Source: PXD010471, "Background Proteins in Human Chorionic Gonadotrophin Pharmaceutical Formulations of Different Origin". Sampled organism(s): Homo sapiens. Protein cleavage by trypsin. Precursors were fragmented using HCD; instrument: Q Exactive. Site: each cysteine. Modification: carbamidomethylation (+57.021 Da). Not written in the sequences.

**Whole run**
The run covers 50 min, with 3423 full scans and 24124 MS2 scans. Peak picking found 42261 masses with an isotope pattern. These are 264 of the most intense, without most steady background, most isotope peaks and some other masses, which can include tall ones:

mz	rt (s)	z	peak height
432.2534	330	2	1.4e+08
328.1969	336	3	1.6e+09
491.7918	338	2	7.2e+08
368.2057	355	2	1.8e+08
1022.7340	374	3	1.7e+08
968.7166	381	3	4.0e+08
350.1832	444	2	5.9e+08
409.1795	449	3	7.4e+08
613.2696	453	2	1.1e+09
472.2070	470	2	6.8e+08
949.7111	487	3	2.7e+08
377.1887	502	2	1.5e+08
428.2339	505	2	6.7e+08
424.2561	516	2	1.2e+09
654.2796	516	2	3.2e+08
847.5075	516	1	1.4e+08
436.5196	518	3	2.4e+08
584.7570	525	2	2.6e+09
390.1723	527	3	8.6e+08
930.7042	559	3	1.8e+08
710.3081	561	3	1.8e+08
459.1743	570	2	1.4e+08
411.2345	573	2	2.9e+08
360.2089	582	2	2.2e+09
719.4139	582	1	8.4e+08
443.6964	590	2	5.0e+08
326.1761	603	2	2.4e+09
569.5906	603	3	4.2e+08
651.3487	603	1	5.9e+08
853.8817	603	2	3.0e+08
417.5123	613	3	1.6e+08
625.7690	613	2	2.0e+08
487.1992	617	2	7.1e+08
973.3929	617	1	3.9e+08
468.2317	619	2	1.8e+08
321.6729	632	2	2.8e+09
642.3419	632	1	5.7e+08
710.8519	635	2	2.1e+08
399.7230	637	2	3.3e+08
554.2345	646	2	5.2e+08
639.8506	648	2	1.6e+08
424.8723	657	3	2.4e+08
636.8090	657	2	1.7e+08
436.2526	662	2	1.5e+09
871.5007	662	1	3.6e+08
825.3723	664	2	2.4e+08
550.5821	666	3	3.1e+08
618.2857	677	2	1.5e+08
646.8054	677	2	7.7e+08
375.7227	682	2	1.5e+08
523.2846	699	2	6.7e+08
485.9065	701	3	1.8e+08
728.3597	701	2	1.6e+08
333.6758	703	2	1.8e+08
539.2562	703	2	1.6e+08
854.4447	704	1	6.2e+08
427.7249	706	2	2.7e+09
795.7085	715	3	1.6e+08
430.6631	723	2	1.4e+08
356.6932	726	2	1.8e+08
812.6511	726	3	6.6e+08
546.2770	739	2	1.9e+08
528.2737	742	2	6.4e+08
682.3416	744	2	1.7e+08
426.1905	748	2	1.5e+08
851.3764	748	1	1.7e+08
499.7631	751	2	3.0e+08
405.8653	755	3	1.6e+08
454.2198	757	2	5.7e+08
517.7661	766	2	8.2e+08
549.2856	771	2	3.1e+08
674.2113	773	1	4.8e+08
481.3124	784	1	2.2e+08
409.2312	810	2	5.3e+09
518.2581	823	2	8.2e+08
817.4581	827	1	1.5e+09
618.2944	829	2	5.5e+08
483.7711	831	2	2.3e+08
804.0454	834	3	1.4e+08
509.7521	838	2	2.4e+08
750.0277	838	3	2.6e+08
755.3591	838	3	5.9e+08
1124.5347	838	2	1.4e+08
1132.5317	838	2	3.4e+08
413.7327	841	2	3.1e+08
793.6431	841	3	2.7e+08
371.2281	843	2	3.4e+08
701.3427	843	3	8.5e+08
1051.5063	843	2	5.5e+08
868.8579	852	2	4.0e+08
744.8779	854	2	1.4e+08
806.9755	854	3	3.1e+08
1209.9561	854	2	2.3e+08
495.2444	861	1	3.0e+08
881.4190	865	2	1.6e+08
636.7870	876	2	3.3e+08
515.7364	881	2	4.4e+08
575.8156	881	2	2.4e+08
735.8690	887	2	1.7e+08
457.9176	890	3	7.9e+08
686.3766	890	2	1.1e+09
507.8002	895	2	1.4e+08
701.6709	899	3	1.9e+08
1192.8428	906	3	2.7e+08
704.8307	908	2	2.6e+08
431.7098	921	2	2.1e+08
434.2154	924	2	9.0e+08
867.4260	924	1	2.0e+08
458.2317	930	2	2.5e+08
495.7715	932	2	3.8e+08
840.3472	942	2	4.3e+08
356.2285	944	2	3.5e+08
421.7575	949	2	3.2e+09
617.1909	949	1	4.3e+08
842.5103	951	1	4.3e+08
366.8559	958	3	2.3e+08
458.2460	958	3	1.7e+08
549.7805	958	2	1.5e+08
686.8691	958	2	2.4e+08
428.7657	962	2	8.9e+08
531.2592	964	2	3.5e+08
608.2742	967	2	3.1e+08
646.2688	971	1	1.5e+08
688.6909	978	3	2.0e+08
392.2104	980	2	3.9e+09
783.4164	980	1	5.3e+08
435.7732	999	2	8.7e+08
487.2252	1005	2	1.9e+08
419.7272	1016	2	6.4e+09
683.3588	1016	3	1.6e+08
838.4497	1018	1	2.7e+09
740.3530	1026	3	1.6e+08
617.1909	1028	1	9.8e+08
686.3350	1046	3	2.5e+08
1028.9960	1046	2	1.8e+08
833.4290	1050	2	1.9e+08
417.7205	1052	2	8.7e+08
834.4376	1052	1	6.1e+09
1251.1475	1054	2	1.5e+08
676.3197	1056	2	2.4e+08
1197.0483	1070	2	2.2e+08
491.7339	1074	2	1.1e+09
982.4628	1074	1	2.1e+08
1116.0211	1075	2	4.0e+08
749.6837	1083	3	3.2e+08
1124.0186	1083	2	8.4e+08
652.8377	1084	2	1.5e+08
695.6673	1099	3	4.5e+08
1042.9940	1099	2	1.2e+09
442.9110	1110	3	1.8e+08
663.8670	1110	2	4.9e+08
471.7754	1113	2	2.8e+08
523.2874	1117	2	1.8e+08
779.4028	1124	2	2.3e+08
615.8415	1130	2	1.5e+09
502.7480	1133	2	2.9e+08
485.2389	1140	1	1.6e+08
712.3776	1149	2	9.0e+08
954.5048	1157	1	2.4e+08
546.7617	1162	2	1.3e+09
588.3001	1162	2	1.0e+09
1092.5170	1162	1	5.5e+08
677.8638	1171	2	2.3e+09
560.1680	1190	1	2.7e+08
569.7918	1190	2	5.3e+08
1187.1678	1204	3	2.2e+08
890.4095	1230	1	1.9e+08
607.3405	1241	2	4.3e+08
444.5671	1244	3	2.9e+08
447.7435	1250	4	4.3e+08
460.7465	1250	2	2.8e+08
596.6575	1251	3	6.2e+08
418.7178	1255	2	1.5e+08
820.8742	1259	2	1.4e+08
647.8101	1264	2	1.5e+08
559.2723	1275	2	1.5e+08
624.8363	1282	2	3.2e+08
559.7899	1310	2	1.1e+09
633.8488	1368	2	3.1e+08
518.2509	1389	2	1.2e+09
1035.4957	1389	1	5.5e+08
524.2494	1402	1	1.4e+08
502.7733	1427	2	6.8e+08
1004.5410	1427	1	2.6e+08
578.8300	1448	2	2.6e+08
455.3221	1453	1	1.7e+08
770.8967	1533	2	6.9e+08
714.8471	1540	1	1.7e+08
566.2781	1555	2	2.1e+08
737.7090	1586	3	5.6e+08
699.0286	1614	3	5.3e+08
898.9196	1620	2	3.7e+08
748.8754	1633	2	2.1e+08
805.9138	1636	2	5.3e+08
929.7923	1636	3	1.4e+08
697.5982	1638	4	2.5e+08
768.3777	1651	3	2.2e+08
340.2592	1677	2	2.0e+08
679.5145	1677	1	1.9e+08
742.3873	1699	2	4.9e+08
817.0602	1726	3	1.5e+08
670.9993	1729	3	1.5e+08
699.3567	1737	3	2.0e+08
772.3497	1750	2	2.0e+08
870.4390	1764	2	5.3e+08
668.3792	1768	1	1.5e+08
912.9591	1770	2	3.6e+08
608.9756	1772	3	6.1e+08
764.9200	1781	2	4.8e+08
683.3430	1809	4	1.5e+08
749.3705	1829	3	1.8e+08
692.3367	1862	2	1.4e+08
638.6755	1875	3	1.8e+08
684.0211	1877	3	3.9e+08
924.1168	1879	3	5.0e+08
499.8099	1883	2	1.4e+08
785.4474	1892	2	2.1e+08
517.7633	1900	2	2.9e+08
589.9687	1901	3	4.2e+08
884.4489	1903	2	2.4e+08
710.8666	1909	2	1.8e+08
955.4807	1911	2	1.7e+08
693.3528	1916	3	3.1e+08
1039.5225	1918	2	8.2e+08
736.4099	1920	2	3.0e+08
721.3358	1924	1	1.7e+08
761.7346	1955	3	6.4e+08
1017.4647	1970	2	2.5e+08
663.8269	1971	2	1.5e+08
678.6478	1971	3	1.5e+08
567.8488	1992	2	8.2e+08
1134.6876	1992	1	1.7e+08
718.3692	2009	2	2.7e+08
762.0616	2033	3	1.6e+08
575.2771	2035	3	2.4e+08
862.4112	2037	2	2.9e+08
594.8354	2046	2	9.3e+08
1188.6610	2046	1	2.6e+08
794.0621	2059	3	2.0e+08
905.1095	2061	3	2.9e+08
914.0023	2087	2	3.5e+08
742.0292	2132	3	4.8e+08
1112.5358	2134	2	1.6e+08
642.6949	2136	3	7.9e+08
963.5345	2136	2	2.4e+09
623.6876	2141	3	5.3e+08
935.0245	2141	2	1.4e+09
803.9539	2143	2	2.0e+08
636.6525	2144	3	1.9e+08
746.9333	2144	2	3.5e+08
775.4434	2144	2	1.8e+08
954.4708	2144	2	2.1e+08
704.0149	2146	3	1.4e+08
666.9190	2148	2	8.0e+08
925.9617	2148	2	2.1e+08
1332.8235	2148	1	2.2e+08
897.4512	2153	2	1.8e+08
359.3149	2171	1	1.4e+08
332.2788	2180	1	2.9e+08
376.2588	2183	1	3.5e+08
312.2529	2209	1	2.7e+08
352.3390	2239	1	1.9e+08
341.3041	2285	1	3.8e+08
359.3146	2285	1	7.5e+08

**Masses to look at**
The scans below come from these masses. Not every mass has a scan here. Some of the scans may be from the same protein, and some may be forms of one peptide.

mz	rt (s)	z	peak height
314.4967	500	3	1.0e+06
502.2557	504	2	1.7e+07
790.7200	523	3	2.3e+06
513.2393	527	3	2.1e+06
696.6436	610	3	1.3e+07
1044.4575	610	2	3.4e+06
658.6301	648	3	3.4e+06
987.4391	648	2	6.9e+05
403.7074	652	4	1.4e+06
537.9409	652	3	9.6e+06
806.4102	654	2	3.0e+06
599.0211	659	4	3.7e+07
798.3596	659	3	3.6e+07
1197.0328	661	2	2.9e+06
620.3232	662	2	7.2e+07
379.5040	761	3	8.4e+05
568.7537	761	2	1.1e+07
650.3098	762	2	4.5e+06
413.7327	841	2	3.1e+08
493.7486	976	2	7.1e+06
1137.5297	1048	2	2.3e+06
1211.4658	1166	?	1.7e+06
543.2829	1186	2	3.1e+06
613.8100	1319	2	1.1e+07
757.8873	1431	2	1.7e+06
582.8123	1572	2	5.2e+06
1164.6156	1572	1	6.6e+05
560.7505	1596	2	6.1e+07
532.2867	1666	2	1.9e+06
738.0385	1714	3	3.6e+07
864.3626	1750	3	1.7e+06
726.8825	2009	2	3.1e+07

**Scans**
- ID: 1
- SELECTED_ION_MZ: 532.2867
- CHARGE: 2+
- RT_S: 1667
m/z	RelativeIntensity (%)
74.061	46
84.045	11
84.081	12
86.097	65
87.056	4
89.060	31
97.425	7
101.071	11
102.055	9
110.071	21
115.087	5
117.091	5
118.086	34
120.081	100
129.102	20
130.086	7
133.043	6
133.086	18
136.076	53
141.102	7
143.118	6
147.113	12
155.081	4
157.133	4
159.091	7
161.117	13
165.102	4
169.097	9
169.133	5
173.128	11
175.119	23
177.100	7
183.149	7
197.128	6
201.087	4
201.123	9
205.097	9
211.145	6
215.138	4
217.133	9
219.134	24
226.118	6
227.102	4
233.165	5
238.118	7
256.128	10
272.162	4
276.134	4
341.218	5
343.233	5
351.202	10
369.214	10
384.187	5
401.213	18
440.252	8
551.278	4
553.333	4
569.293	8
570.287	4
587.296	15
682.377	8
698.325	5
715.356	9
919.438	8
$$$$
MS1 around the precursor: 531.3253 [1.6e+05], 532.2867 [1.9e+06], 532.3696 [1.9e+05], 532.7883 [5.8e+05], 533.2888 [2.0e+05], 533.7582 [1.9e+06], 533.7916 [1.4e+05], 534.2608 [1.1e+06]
Fragment matches:
118.086	y1 +V
219.134	y2 +T
211.145	b2 +LP
369.214	b4 +AS
553.333	b6 +LA
682.377	b7 +E
201.123	y2-H2O
351.202	b4-H2O
183.149	a2
341.218	a4
238.118	internal PAS-H2O
256.128	internal PAS
272.162	internal ASL
440.252	internal PASLA
569.293	internal PASLAE
74.061	T immonium
84.045	E-H2O immonium
86.097	L/I immonium
102.055	E immonium
136.076	Y immonium
Ranked matches: {"LPASLAEYTV": 0.99}
Source protein: Vasorin (VASN, Q6EMK4)

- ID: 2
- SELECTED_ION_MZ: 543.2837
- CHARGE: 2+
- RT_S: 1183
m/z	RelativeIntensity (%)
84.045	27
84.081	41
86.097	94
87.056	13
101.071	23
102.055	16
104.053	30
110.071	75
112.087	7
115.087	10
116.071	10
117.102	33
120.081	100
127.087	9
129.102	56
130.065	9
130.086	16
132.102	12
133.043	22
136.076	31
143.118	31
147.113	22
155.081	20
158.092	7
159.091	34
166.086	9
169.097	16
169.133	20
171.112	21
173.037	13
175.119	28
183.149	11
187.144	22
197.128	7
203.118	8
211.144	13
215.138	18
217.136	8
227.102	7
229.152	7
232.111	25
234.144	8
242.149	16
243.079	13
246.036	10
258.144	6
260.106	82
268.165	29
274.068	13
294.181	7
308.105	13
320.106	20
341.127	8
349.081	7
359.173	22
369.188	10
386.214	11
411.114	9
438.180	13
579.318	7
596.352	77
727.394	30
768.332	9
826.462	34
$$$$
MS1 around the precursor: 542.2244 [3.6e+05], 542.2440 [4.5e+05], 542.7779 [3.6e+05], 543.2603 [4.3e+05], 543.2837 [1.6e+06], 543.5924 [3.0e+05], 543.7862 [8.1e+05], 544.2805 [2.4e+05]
Fragment matches:
175.119	y1 +R
386.214	y4 +GPG
596.352	y6 +PL
727.394	y7 +M
826.462	y8 +V
260.106	b2 +VC
359.173	b3 +V
158.092	y1-NH3
369.188	y4-NH3
579.318	y6-NH3
232.111	a2
268.165	internal PLG
86.097	L/I immonium
104.053	M immonium
112.087	R-NH3 immonium
133.043	C(cam) immonium
Ranked matches: {"VCVMPLGPGR": 0.99}
Source protein: Vasorin (VASN, Q6EMK4)

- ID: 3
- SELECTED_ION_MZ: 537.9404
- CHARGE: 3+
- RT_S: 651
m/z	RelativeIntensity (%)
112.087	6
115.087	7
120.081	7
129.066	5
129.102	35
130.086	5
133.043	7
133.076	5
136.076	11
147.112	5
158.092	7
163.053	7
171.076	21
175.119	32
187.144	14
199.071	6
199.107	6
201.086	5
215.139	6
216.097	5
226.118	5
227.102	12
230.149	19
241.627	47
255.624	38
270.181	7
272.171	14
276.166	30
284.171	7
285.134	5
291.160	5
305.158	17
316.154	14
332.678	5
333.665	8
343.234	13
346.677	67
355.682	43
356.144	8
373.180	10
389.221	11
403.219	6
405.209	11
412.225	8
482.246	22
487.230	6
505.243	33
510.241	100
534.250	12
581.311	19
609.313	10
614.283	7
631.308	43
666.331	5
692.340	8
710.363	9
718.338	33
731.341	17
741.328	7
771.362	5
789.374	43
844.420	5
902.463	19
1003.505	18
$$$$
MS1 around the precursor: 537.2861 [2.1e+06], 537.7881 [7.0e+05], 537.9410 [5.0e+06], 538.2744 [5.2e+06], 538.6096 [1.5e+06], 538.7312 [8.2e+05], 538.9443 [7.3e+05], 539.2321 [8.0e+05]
Fragment matches:
175.119	y1 +R
276.166	y2 +T
405.209	y3 +E
534.250	y4 +E
631.308	y5 +P
316.154	y5++
718.338	y6 +S
789.374	y7 +A
902.463	y8 +L
1003.505	y9 +T
373.180	b3 +RES
510.241	b4 +H
255.624	b4++
609.313	b5 +V
305.158	b5++
710.363	b6 +T
355.682	b6++
412.225	b7++ +L
158.092	y1-NH3
614.283	y5-NH3
771.362	y7-H2O
692.340	b6-H2O
346.677	b6-H2O++
403.219	b7-H2O++
482.246	a4
581.311	a5
187.144	internal TL-CO
199.107	internal PE-CO
215.139	internal TL
227.102	internal PE
356.144	internal PEE
112.087	R-NH3 immonium
Ranked matches: {"RESHVTLASPEETR": 0.99}
Source protein: Vasorin (VASN, Q6EMK4)

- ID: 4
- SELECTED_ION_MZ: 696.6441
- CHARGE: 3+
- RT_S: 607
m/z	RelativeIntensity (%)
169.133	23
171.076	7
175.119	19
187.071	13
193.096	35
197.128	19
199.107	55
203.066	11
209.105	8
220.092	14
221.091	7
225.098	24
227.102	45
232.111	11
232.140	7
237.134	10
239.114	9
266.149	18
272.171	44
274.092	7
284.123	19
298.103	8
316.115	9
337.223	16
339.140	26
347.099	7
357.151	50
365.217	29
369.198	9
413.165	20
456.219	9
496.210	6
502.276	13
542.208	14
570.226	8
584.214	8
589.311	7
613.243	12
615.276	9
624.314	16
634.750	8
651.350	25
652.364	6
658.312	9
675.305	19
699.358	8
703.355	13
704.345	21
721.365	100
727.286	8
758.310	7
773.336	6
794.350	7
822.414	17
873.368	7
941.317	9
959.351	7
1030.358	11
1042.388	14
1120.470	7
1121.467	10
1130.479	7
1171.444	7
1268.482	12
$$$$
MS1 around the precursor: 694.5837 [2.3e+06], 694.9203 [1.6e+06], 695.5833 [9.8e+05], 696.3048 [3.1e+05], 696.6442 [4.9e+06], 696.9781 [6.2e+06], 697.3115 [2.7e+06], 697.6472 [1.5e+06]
Fragment matches:
220.092	y2 +SN
357.151	y3 +H
456.219	y4 +V
624.314	y6 +PA
721.365	y7 +P
822.414	y8 +T
197.128	b2 +VP
203.066	y2-NH3
339.140	y3-H2O
703.355	y7-H2O
873.368	y17-NH3++
169.133	a2
266.149	internal PPA
284.123	internal PEG
298.103	internal EGE-H2O
316.115	internal EGE
347.099	internal CGE
365.217	internal PPAV
413.165	internal PEGE
502.276	internal PPAVH
542.208	internal PEGEE
589.311	internal PPAVHS
613.243	internal PEGEEA
Ranked matches: {"VPEGEEACGEAHTPPAVHSN": 0.90}
Source protein: Vasorin (VASN, Q6EMK4)

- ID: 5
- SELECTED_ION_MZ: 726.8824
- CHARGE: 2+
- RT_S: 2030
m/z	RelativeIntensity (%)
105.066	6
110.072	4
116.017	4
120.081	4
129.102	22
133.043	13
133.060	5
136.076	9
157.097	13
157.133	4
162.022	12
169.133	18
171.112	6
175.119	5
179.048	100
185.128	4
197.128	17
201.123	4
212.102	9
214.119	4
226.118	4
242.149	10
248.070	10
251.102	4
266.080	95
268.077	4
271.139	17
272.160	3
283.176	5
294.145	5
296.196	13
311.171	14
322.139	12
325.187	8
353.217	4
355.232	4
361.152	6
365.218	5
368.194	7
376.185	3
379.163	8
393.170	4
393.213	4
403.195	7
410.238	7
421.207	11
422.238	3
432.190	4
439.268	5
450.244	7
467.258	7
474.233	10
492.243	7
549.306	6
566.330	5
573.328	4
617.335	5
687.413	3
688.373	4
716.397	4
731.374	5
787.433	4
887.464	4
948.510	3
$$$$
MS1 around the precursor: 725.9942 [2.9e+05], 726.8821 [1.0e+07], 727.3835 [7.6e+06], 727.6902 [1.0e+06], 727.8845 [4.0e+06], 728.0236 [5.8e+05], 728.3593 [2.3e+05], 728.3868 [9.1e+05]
Fragment matches:
175.119	y1 +R
573.328	y5
688.373	y6 +D
948.510	y8 +FL
120.081	F immonium
136.076	Y immonium
Ranked matches: {"AGVNYFLDVELGR": 0.40}
Source protein: Cystatin-C (CST3, P01034), if the peptide is right

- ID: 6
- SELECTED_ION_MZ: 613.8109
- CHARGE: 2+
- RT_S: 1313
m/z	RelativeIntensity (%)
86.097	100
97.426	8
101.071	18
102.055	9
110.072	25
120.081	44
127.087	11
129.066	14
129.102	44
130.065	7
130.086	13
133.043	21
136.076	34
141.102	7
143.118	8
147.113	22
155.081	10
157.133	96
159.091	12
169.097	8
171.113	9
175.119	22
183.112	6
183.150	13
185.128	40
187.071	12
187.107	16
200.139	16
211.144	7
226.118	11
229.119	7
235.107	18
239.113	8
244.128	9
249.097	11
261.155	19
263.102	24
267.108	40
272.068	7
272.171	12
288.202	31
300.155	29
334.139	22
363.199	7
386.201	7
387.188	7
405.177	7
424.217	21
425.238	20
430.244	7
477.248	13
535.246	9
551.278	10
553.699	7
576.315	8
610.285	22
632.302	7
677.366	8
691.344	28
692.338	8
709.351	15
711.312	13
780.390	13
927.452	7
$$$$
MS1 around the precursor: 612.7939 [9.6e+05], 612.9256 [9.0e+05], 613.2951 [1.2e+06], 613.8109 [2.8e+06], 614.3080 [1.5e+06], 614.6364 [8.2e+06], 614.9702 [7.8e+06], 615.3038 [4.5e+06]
Fragment matches:
147.113	y1 +K
261.155	y2 +N
424.217	y3 +Y
610.285	y5 +GE
709.351	y6 +V
780.390	y7 +A
927.452	y8 +F
185.128	b2 +AL
300.155	b3 +D
129.102	y1-H2O
130.086	y1-NH3
244.128	y2-NH3
535.246	y4-H2O
691.344	y6-H2O
157.133	a2
143.118	internal AV-CO
171.113	internal AV
187.071	internal GE
229.119	internal LD
235.107	internal DF-CO
263.102	internal DF
334.139	internal DFA
86.097	L/I immonium
102.055	E immonium
120.081	F immonium
136.076	Y immonium
Ranked matches: {"ALDFAVGEYNK": 0.99}
Source protein: Cystatin-C (CST3, P01034)

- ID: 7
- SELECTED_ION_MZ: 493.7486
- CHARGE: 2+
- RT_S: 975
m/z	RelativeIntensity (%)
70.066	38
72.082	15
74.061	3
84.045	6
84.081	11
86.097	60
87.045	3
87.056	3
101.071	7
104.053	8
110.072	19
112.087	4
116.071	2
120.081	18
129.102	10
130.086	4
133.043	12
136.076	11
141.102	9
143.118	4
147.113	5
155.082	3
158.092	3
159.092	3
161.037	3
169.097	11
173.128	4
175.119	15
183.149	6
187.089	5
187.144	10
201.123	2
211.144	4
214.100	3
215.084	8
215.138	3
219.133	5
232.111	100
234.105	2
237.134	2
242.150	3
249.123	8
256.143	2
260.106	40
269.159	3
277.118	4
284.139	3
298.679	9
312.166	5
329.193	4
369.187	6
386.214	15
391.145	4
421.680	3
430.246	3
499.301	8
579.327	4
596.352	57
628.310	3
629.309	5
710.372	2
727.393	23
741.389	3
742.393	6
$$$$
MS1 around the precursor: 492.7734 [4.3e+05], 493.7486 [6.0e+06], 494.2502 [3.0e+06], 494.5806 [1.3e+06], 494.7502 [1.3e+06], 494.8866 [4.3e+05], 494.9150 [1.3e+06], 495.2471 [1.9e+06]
Relative to scan 2, this peptide measures about 99.07 Da lighter. The peaks in common include scan 2's y1, y4, y6 and y7. Shifted by that mass: that scan's b3 to 260.106 (b2 here).
Fragment matches:
175.119	y1 +R
329.193	y3 +PG
386.214	y4 +G
499.301	y5 +L
596.352	y6 +P
298.679	y6++
727.393	y7 +M
260.106	b2 +CV
391.145	b3 +M
158.092	y1-NH3
312.166	y3-NH3
369.187	y4-NH3
579.327	y6-NH3
710.372	y7-NH3
133.043	a1
232.111	a2
155.082	internal GP
183.149	internal PL-CO
211.144	internal PL
70.066	P immonium
72.082	V immonium
86.097	L/I immonium
104.053	M immonium
112.087	R-NH3 immonium
Ranked matches: {"CVMPLGPGR": 0.99}
Source protein: Vasorin (VASN, Q6EMK4)

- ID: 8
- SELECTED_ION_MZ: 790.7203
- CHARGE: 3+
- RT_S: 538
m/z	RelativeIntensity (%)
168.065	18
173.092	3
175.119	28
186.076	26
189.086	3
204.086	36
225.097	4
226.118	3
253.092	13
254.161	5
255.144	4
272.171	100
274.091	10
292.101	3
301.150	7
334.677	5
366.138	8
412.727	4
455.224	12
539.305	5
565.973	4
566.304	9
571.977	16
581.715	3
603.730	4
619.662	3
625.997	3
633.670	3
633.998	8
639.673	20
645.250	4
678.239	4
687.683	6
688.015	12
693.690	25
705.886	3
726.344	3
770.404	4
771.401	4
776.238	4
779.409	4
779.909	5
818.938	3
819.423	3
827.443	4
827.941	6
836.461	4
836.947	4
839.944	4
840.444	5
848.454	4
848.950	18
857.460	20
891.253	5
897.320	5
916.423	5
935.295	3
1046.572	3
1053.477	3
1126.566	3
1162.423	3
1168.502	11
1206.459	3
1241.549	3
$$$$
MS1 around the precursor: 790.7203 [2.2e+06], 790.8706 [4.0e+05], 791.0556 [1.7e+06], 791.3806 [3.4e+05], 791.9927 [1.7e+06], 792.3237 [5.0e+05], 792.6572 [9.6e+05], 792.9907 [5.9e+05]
Fragment matches:
175.119	y1 +R
1046.572	y9
779.409	y13++
254.161	b2 +RP
539.305	b4 +ER
334.677	b5++ +E
705.886	b12++
770.404	b13++ +E
168.065	HexNAc-2H2O oxonium
186.076	HexNAc-H2O oxonium
204.086	HexNAc oxonium
274.091	NeuAc-H2O oxonium
292.101	NeuAc oxonium
366.138	HexHexNAc oxonium
571.977	Y0+++
639.673	Y1+++
857.460	Y0++
779.909	y13++ isotope
Ranked matches: {"RPEREPPPT[Glycan:O-HexNAc1Hex1NeuAc1]PPRER": 0.90}
Source protein: Protein HEG homolog 1 (HEG1, Q9ULI3)

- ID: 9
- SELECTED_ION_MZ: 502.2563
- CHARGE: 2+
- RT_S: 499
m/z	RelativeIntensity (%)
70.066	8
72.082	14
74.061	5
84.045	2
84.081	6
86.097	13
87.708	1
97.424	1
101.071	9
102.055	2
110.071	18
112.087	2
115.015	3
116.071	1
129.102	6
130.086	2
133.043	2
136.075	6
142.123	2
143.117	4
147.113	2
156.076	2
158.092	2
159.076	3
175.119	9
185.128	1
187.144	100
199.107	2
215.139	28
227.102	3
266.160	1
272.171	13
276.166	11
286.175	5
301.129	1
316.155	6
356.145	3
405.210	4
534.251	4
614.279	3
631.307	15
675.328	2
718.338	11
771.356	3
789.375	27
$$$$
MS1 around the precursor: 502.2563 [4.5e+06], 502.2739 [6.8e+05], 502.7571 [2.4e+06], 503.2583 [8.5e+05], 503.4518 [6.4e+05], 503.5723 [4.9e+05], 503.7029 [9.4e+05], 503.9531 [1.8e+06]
Relative to scan 3, the neutral mass is about 608.30 Da lighter. Recurring here: that scan's y1, y2, y3, y4, y5, y5++, y6 and y7.
Fragment matches:
175.119	y1 +R
276.166	y2 +T
405.210	y3 +E
534.251	y4 +E
631.307	y5 +P
316.155	y5++
718.338	y6 +S
789.375	y7 +A
215.139	b2 +TL
286.175	b3 +A
158.092	y1-NH3
614.279	y5-NH3
771.356	y7-H2O
74.061	a1
187.144	a2
159.076	internal AS
185.128	internal LA
199.107	internal PE-CO
227.102	internal PE
356.145	internal PEE
70.066	P immonium
84.045	E-H2O immonium
86.097	L/I immonium
102.055	E immonium
112.087	R-NH3 immonium
Ranked matches: {"TLASPEETR": 0.99}
Source protein: Vasorin (VASN, Q6EMK4)

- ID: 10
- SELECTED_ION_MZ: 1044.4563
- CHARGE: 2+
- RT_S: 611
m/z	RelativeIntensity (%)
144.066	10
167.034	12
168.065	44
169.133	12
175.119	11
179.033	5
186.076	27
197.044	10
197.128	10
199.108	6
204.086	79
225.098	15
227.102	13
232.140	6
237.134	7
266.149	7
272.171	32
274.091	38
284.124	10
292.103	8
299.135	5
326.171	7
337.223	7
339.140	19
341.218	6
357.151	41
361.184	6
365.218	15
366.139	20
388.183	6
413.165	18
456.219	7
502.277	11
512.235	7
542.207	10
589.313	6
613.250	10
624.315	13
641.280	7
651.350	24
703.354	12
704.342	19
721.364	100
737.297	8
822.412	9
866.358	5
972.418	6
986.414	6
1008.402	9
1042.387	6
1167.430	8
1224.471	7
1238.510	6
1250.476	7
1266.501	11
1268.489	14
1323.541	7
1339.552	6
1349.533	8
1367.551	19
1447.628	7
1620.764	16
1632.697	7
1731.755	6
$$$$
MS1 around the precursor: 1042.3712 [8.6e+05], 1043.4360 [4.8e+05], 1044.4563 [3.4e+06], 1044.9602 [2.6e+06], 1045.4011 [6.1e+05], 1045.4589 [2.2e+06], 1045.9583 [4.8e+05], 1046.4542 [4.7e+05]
The same neutral mass as scan 4, in a different charge state and at about the same time. Shared peaks include that scan's b2, y3, y4, y6, y7 and y8.
Fragment matches:
357.151	y3 +HSN
456.219	y4 +V
624.315	y6 +PA
721.364	y7 +P
822.412	y8 +T
1447.628	y14
197.128	b2 +VP
326.171	b3 +E
512.235	b5 +GE
641.280	b6 +E
1266.501	b12
1367.551	b13 +T
1632.697	b16 +PPA
1731.755	b17 +V
339.140	y3-H2O
703.354	y7-H2O
704.342	y7-NH3
986.414	y19-NH3++
1349.533	b13-H2O
169.133	a2
1238.510	a12
1339.552	a13
266.149	internal PPA
284.124	internal PEG
365.218	internal PPAV
413.165	internal PEGE
502.277	internal PPAVH
542.207	internal PEGEE
589.313	internal PPAVHS
613.250	internal PEGEEA
Ranked matches: {"VPEGEEACGEAHTPPAVHSN": 0.90}
Source protein: Vasorin (VASN, Q6EMK4)

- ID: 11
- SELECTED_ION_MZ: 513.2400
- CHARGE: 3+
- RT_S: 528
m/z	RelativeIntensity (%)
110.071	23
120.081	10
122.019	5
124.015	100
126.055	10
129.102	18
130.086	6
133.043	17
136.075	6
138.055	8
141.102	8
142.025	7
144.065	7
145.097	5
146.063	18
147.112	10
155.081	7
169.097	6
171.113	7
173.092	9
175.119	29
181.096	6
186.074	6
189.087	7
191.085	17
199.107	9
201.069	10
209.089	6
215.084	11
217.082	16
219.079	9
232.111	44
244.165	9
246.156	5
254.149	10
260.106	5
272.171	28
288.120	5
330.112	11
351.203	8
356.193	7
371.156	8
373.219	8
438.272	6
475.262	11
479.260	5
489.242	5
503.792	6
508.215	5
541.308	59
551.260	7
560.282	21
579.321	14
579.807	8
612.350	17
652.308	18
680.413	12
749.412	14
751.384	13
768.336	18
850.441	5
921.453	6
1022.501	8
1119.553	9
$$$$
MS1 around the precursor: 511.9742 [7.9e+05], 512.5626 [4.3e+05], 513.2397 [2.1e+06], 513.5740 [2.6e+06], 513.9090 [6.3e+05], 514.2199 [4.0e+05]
Fragment matches:
175.119	y1 +R
373.219	y3 +PT
541.308	y5 +PA
612.350	y6 +A
749.412	y7 +H
921.453	y9 +GD
1022.501	y10 +T
1119.553	y11 +P
560.282	y11++
219.079	b2 +MS
356.193	y3-NH3
201.069	b2-H2O
330.112	b3-H2O
191.085	a2
288.120	internal SEA
371.156	internal PTGD
508.215	internal PTGDH
110.071	H immonium
Ranked matches: {"MSEAPTGDHAPAPTR": 0.99}
Source protein: Latent-transforming growth factor beta-binding protein 2 (LTBP2, Q14767)

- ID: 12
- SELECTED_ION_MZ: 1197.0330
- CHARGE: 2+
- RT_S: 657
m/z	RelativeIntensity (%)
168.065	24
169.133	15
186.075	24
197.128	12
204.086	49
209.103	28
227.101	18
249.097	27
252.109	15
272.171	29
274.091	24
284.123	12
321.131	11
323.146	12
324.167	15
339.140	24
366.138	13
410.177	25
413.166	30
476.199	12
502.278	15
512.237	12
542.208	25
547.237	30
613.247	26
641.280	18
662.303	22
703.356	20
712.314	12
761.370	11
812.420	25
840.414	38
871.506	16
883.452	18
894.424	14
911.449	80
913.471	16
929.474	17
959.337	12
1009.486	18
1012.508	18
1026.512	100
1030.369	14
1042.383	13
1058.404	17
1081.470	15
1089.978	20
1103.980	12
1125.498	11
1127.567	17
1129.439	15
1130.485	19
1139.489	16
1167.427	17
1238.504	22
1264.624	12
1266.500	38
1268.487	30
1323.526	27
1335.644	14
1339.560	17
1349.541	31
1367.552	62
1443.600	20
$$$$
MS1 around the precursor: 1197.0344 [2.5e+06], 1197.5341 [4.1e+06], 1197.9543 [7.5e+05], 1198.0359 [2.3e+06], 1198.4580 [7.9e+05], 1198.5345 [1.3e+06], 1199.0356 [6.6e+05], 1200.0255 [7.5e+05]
Against scan 4, this peptide measures about 305.14 Da heavier. Shared peaks include that scan's b2. Moved by the same mass: that scan's y3 to 662.303 (y6 here), y4 to 761.370 (y7 here), y6 to 929.474 (y9 here), y7 to 1026.512 (y10 here), y8 to 1127.567 (y11 here).
Fragment matches:
324.167	y3 +HAP
662.303	y6 +HSN
761.370	y7 +V
929.474	y9 +PA
1026.512	y10 +P
1127.567	y11 +T
1264.624	y12 +H
1335.644	y13 +A
197.128	b2 +VP
512.237	b5 +EGE
641.280	b6 +E
712.314	b7 +A
1058.404	b10 +CGE
1129.439	b11 +A
1266.500	b12 +H
1367.552	b13 +T
1103.980	b21++
1139.489	b22++ +A
911.449	y9-H2O
1009.486	y10-NH3
1089.978	y21-H2O++
1349.541	b13-H2O
1130.485	b22-H2O++
169.133	a2
1238.504	a12
1339.560	a13
209.103	internal AH
227.101	internal PE
252.109	internal NH
284.123	internal PEG
321.131	internal HSN-H2O
323.146	internal NHA
339.140	internal HSN
410.177	internal SNHA
413.166	internal PEGE
476.199	internal HSNH
502.278	internal PPAVH
542.208	internal PEGEE
613.247	internal PEGEEA
Ranked matches: {"VPEGEEACGEAHTPPAVHSNHAP": 0.99}
Source protein: Vasorin (VASN, Q6EMK4)

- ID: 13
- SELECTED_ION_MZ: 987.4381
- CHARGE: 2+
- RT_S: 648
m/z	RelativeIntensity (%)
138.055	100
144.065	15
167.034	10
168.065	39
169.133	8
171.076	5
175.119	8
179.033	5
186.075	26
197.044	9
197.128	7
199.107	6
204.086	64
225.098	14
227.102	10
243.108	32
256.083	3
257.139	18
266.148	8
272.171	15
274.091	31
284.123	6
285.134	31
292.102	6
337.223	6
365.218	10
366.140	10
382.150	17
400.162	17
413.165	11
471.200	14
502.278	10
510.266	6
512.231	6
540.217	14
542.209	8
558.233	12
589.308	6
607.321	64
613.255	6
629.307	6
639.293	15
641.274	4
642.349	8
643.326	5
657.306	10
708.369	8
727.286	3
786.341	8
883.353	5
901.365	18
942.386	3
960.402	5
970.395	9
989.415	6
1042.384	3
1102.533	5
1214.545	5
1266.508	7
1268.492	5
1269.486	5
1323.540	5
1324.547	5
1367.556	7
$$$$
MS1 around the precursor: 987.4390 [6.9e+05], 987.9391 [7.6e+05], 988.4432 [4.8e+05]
Relative to scan 10, the neutral mass is about 114.04 Da lighter. Shared peaks include that scan's b2, b5, b6, b12 and b13. Moved by the same mass: that scan's y3 to 243.108 (y2 here), y6 to 510.266 (y5 here), y7 to 607.321 (y6 here), y8 to 708.369 (y7 here).
Fragment matches:
243.108	y2 +HS
510.266	y5 +PAV
607.321	y6 +P
708.369	y7 +T
1102.533	y11
197.128	b2 +VP
512.231	b5 +EGE
641.274	b6 +E
1266.508	b12
1367.556	b13 +T
225.098	y2-H2O
589.308	y6-H2O
169.133	a2
266.148	internal PPA
284.123	internal PEG
365.218	internal PPAV
413.165	internal PEGE
502.278	internal PPAVH
542.209	internal PEGEE
Ranked matches: {"VPEGEEACGEAHTPPAVHS": 0.90}
Source protein: Vasorin (VASN, Q6EMK4)

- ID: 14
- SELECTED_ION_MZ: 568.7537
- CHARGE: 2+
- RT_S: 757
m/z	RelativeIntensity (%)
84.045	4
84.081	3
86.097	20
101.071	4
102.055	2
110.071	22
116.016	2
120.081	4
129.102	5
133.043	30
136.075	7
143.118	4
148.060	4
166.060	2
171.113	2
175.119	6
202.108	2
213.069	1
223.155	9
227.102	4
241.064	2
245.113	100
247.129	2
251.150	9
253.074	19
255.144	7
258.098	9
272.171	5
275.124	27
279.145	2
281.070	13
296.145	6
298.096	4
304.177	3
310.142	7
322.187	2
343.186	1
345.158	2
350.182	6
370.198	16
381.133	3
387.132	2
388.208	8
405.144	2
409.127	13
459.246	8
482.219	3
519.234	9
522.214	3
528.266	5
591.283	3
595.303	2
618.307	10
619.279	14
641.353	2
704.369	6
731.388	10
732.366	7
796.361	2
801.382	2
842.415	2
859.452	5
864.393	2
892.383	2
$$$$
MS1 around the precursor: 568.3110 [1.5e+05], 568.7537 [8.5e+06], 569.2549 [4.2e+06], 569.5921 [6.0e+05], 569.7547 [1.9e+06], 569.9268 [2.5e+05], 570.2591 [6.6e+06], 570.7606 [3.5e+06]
Fragment matches:
148.060	y1 +E
245.113	y2 +P
405.144	y3 +C
275.124	b2 +HH
388.208	b3 +L
459.246	b4 +A
619.279	b5 +C
310.142	b5++
732.366	b6 +L
892.383	b7 +C
227.102	y2-H2O
387.132	y3-H2O
370.198	b3-H2O
247.129	a2
591.283	a5
704.369	a6
864.393	a7
223.155	internal HL-CO
251.150	internal HL
322.187	internal HLA
345.158	internal LAC
482.219	internal HLAC
84.045	E-H2O immonium
86.097	L/I immonium
102.055	E immonium
110.071	H immonium
133.043	C(cam) immonium
Ranked matches: {"HHLACLCPE": 0.99}
Source protein: Vasorin (VASN, Q6EMK4)

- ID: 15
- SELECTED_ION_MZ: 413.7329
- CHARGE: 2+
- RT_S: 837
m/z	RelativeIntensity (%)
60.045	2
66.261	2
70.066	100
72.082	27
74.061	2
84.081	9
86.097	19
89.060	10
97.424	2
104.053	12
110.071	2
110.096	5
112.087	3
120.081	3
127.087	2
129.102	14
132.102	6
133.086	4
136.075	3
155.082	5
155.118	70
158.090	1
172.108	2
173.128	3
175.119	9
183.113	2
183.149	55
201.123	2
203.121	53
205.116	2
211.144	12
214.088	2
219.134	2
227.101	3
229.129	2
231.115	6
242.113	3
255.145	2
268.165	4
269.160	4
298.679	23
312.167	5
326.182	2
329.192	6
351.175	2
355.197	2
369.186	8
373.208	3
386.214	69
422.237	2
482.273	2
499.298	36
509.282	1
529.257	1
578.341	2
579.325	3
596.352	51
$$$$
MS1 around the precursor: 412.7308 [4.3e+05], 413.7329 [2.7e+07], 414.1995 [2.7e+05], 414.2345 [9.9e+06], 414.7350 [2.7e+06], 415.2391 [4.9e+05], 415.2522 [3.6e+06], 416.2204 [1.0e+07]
Against scan 7, this peptide measures about 160.03 Da lighter. The peaks in common include scan 7's y1, y3, y4, y5, y6 and y6++. Moved by the same mass: scan 7's b3 to 231.115 (b2 here).
Fragment matches:
175.119	y1 +R
329.192	y3 +PG
386.214	y4 +G
499.298	y5 +L
596.352	y6 +P
298.679	y6++
231.115	b2 +VM
158.090	y1-NH3
312.167	y3-NH3
369.186	y4-NH3
482.273	y5-NH3
579.325	y6-NH3
203.121	a2
127.087	internal GP-CO
155.082	internal GP
183.149	internal PL-CO
211.144	internal PL
268.165	internal PLG
422.237	internal PLGPG
70.066	P immonium
72.082	V immonium
86.097	L/I immonium
104.053	M immonium
112.087	R-NH3 immonium
Ranked matches: {"VMPLGPGR": 0.99}
Source protein: Vasorin (VASN, Q6EMK4)

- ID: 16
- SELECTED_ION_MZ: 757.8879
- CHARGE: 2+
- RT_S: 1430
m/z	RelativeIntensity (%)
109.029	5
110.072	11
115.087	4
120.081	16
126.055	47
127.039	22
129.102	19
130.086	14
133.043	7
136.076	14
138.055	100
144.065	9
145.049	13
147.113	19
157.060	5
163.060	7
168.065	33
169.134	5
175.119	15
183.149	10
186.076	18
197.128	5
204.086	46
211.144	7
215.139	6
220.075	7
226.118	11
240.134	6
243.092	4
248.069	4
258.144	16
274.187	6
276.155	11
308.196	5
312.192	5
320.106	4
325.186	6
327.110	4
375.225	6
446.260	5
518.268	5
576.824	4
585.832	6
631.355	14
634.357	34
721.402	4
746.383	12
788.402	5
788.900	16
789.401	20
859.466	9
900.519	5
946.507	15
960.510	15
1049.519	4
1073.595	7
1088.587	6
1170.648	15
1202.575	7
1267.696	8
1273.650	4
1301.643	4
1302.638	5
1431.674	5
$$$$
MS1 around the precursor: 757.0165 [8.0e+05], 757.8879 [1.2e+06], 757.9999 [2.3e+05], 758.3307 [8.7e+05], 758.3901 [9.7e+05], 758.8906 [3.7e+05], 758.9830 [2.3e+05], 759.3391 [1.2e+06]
Fragment matches:
175.119	y1 +R
518.268	y4 +SQQ
631.355	y5 +L
746.383	y6 +D
859.466	y7 +L
960.510	y8 +T
1073.595	y9 +L
1170.648	y10 +P
585.832	y10++
1267.696	y11 +P
634.357	y11++
248.069	b2 +CS
576.824	y10-H2O++
327.110	b3-H2O
133.043	a1
220.075	a2
308.196	internal PPL
312.192	internal PLT
Ranked matches: {"CSPPLTLDLSQQR": 0.99}
Source protein: Latent-transforming growth factor beta-binding protein 2 (LTBP2, Q14767)

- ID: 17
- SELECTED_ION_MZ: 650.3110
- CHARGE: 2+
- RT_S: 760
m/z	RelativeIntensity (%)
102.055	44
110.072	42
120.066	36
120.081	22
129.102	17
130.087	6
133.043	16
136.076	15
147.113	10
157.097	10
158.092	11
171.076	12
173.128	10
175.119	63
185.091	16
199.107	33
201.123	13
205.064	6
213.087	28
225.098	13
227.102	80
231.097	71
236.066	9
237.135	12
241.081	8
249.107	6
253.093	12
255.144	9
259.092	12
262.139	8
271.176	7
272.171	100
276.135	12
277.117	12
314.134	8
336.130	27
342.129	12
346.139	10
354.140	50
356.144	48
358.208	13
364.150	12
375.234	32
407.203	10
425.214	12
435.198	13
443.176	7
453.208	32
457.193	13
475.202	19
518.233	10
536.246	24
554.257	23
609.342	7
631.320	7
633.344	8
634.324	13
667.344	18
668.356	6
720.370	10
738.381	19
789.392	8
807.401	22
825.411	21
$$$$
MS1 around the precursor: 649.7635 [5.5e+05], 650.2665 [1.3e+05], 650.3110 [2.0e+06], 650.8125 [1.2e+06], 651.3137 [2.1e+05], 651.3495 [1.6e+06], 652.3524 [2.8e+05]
Fragment matches:
120.066	y1 +T
249.107	y2 +E
475.202	y4 +PE
354.140	b3 +ESH
453.208	b4 +V
554.257	b5 +T
667.344	b6 +L
738.381	b7 +A
825.411	b8 +S
231.097	y2-H2O
457.193	y4-H2O
336.130	b3-H2O
435.198	b4-H2O
536.246	b5-H2O
720.370	b7-H2O
807.401	b8-H2O
102.055	a1
425.214	a4
314.134	internal SPE
356.144	internal PEE
443.176	internal SPEE
110.072	H immonium
Ranked matches: {"ESHVTLASPEET": 0.99}
Source protein: Vasorin (VASN, Q6EMK4)

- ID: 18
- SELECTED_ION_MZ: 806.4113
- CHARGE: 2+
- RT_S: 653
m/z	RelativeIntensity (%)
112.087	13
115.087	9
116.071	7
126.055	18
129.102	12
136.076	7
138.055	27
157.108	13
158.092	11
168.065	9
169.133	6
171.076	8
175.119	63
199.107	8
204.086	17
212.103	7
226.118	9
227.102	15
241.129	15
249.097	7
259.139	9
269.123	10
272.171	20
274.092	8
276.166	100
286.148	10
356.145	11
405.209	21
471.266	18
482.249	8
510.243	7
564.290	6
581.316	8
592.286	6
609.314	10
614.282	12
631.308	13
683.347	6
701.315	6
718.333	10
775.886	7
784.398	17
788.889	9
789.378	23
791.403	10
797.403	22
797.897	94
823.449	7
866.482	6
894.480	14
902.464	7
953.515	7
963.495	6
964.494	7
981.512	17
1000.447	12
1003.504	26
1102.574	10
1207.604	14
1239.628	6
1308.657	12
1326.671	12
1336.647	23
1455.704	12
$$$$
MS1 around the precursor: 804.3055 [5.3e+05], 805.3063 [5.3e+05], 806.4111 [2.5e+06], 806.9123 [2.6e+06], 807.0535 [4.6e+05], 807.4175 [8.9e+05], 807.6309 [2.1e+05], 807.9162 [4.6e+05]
The same neutral mass as scan 3, in a different charge state and at about the same time. Recurring here: that scan's y1, y2, y3, y5, y6, y7, y8 and y9.
Fragment matches:
175.119	y1 +R
276.166	y2 +T
405.209	y3 +E
631.308	y5 +PE
718.333	y6 +S
789.378	y7 +A
902.464	y8 +L
1003.504	y9 +T
1102.574	y10 +V
1239.628	y11 +H
1326.671	y12 +S
1455.704	y13 +E
286.148	b2 +RE
510.243	b4 +SH
609.314	b5 +V
823.449	b7 +TL
894.480	b8 +A
981.512	b9 +S
1207.604	b11 +PE
1336.647	b12 +E
157.108	y1-H2O
158.092	y1-NH3
259.139	y2-NH3
614.282	y5-NH3
701.315	y6-NH3
1308.657	y12-H2O
269.123	b2-NH3
592.286	b5-NH3
963.495	b9-H2O
964.494	b9-NH3
482.249	b9-H2O++
581.316	a5
866.482	a8
953.515	a9
797.403	prec-H2O++
797.897	prec-NH3++
199.107	internal PE-CO
227.102	internal PE
356.145	internal PEE
112.087	R-NH3 immonium
Ranked matches: {"RESHVTLASPEETR": 0.99}
Source protein: Vasorin (VASN, Q6EMK4)

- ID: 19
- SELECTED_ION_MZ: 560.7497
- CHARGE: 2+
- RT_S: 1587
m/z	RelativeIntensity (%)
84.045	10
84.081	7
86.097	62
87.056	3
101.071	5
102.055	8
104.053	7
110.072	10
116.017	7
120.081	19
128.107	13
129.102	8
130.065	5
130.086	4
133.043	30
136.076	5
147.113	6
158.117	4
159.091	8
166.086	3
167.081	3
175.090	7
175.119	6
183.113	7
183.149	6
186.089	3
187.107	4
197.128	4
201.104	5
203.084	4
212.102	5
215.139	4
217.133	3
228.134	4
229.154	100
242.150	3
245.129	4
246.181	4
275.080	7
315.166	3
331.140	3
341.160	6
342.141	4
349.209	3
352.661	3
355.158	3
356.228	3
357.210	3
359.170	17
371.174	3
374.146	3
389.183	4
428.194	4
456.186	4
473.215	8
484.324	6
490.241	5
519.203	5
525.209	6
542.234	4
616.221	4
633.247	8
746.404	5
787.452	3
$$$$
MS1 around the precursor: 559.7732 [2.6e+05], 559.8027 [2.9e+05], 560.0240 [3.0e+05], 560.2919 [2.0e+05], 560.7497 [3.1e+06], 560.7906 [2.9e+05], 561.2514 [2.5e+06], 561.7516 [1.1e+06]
Fragment matches:
229.154	y2 +PL
389.183	y3 +C
212.102	b2 +NP
359.170	b3 +F
473.215	b4 +N
633.247	b5 +C
371.174	y3-H2O
341.160	b3-H2O
342.141	b3-NH3
456.186	b4-NH3
616.221	b5-NH3
87.056	a1
217.133	internal PF-CO
245.129	internal PF
275.080	internal NC
374.146	internal NCV
519.203	internal PFNC
86.097	L/I immonium
120.081	F immonium
133.043	C(cam) immonium
Ranked matches: {"NPFNCVCPL": 0.99}
Source protein: Vasorin (VASN, Q6EMK4)

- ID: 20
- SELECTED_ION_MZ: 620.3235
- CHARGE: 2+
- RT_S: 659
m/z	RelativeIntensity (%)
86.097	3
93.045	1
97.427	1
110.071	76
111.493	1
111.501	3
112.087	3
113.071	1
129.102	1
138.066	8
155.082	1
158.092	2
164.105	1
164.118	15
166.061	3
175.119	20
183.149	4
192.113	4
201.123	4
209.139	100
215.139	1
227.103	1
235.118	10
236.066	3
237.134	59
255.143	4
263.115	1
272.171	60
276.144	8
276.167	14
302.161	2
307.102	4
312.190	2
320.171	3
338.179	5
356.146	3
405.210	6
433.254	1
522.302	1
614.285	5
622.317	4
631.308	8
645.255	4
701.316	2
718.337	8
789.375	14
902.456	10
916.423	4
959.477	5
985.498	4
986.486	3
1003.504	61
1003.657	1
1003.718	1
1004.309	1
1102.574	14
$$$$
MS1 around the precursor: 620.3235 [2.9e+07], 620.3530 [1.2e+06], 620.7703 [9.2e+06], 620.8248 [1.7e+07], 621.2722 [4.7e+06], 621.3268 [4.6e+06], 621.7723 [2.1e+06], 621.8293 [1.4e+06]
Against scan 9, this peptide measures about 236.13 Da heavier. The peaks in common include that scan's y1, y2, y3, y5, y6 and y7. Moved by the same mass: that scan's b3 to 522.302 (b5 here).
Fragment matches:
175.119	y1 +R
276.167	y2 +T
405.210	y3 +E
631.308	y5 +PE
718.337	y6 +S
789.375	y7 +A
902.456	y8 +L
1003.504	y9 +T
1102.574	y10 +V
237.134	b2 +HV
338.179	b3 +T
522.302	b5 +LA
158.092	y1-NH3
701.316	y6-NH3
985.498	y9-H2O
986.486	y9-NH3
320.171	b3-H2O
433.254	b4-H2O
209.139	a2
201.123	internal VT
215.139	internal TL
227.103	internal PE
356.146	internal PEE
86.097	L/I immonium
110.071	H immonium
112.087	R-NH3 immonium
Ranked matches: {"HVTLASPEETR": 0.99}
Source protein: Vasorin (VASN, Q6EMK4)

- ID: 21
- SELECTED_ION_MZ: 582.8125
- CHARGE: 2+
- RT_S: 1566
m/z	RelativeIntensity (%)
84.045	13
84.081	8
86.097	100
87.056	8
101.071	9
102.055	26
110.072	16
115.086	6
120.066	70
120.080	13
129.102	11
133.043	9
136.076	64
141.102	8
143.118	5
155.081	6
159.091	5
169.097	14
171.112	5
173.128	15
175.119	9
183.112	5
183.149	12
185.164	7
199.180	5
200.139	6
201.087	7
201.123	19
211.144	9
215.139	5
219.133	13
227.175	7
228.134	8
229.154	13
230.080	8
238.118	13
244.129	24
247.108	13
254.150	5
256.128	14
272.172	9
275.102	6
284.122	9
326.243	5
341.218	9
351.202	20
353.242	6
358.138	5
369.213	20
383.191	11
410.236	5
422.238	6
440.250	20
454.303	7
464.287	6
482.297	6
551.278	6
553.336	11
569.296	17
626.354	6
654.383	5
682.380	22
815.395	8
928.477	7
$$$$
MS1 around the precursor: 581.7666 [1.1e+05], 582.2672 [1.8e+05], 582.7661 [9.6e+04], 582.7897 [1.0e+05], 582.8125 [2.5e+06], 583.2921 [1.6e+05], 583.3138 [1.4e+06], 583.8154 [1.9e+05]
Relative to scan 1, the neutral mass is about 101.05 Da heavier. Shared peaks include scan 1's b2, b4, b6 and b7. Shifted by that mass: scan 1's y1 to 219.133 (y2 here).
Fragment matches:
120.066	y1 +T
219.133	y2 +V
211.144	b2 +LP
369.213	b4 +AS
482.297	b5 +L
553.336	b6 +A
682.380	b7 +E
102.055	y1-H2O
201.123	y2-H2O
351.202	b4-H2O
464.287	b5-H2O
928.477	b9-H2O
183.149	a2
341.218	a4
454.303	a5
654.383	a7
141.102	internal PA-CO
169.097	internal PA
201.087	internal AE
238.118	internal PAS-H2O
256.128	internal PAS
440.250	internal PASLA
569.296	internal PASLAE
84.045	E-H2O immonium
86.097	L/I immonium
136.076	Y immonium
Ranked matches: {"LPASLAEYTVT": 0.99}
Source protein: Vasorin (VASN, Q6EMK4)

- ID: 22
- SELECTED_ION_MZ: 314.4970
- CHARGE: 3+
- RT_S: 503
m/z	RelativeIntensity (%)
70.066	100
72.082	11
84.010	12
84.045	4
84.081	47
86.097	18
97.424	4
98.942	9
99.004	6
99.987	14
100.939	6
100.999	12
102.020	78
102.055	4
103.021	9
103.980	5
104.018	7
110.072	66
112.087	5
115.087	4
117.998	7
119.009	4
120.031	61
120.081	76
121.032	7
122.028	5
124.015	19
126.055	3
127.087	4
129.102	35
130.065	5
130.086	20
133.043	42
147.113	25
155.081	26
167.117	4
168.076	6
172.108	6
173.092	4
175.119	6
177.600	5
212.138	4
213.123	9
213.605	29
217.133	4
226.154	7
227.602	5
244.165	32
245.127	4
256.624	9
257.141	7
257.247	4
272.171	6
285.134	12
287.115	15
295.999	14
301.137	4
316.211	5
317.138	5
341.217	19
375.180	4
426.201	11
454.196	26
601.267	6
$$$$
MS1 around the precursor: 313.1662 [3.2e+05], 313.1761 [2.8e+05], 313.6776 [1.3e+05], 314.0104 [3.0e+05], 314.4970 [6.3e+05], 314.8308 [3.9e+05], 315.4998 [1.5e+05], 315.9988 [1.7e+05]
Fragment matches:
147.113	y1 +K
244.165	y2 +P
341.217	y3 +P
317.138	b2 +RC
454.196	b3 +H
227.602	b3++
601.267	b4 +F
301.137	b4++
129.102	y1-H2O
130.086	y1-NH3
226.154	y2-H2O
426.201	a3
70.066	P immonium
84.081	K-NH3 immonium
110.072	H immonium
112.087	R-NH3 immonium
120.081	F immonium
133.043	C(cam) immonium
Ranked matches: {"RCHFPPK": 0.95}
Source protein: Vasorin (VASN, Q6EMK4)

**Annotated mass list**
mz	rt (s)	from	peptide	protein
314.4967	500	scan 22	RCHFPPK	VASN
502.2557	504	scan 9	TLASPEETR	VASN
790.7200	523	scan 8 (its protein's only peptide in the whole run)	RPEREPPPT[Glycan:O-HexNAc1Hex1NeuAc1]PPRER	HEG1 (rests on one peptide)
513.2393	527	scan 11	MSEAPTGDHAPAPTR	LTBP2
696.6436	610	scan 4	VPEGEEACGEAHTPPAVHSN	VASN
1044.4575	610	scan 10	VPEGEEACGEAHTPPAVHSN	VASN
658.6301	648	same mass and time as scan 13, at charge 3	VPEGEEACGEAHTPPAVHS	VASN
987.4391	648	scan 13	VPEGEEACGEAHTPPAVHS	VASN
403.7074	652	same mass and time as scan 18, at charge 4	RESHVTLASPEETR	VASN
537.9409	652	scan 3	RESHVTLASPEETR	VASN
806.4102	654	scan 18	RESHVTLASPEETR	VASN
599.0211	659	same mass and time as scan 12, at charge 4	VPEGEEACGEAHTPPAVHSNHAP	VASN
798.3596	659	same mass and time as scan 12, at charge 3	VPEGEEACGEAHTPPAVHSNHAP	VASN
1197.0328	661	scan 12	VPEGEEACGEAHTPPAVHSNHAP	VASN
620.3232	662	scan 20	HVTLASPEETR	VASN
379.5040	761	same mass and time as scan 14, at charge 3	HHLACLCPE	VASN
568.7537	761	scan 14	HHLACLCPE	VASN
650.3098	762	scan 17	ESHVTLASPEET	VASN
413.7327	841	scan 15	VMPLGPGR	VASN
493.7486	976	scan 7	CVMPLGPGR	VASN
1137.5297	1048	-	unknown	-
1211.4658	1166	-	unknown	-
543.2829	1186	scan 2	VCVMPLGPGR	VASN
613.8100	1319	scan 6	ALDFAVGEYNK	CST3
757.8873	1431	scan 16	CSPPLTLDLSQQR	LTBP2
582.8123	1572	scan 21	LPASLAEYTVT	VASN
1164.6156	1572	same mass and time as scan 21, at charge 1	LPASLAEYTVT	VASN
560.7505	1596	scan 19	NPFNCVCPL	VASN
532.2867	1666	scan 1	LPASLAEYTV	VASN
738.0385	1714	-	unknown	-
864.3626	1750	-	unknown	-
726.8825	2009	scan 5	AGVNYFLDVELGR (only a guess)	CST3, if the peptide is right

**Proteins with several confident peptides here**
- Scans 1, 2, 3, 4, 7, 9, 10, 12, 13, 14, 15, 17, 18, 19, 20, 21 and 22: 15 peptides of Vasorin (VASN, Q6EMK4). These scans cover residues 298-306, 314-333, 426-434, 513-523 and 533-565 of its 673 residues.
- Scans 11 and 16: 2 peptides of Latent-transforming growth factor beta-binding protein 2 (LTBP2, Q14767). These scans cover residues 1396-1410 and 1553-1565 of its 1821 residues.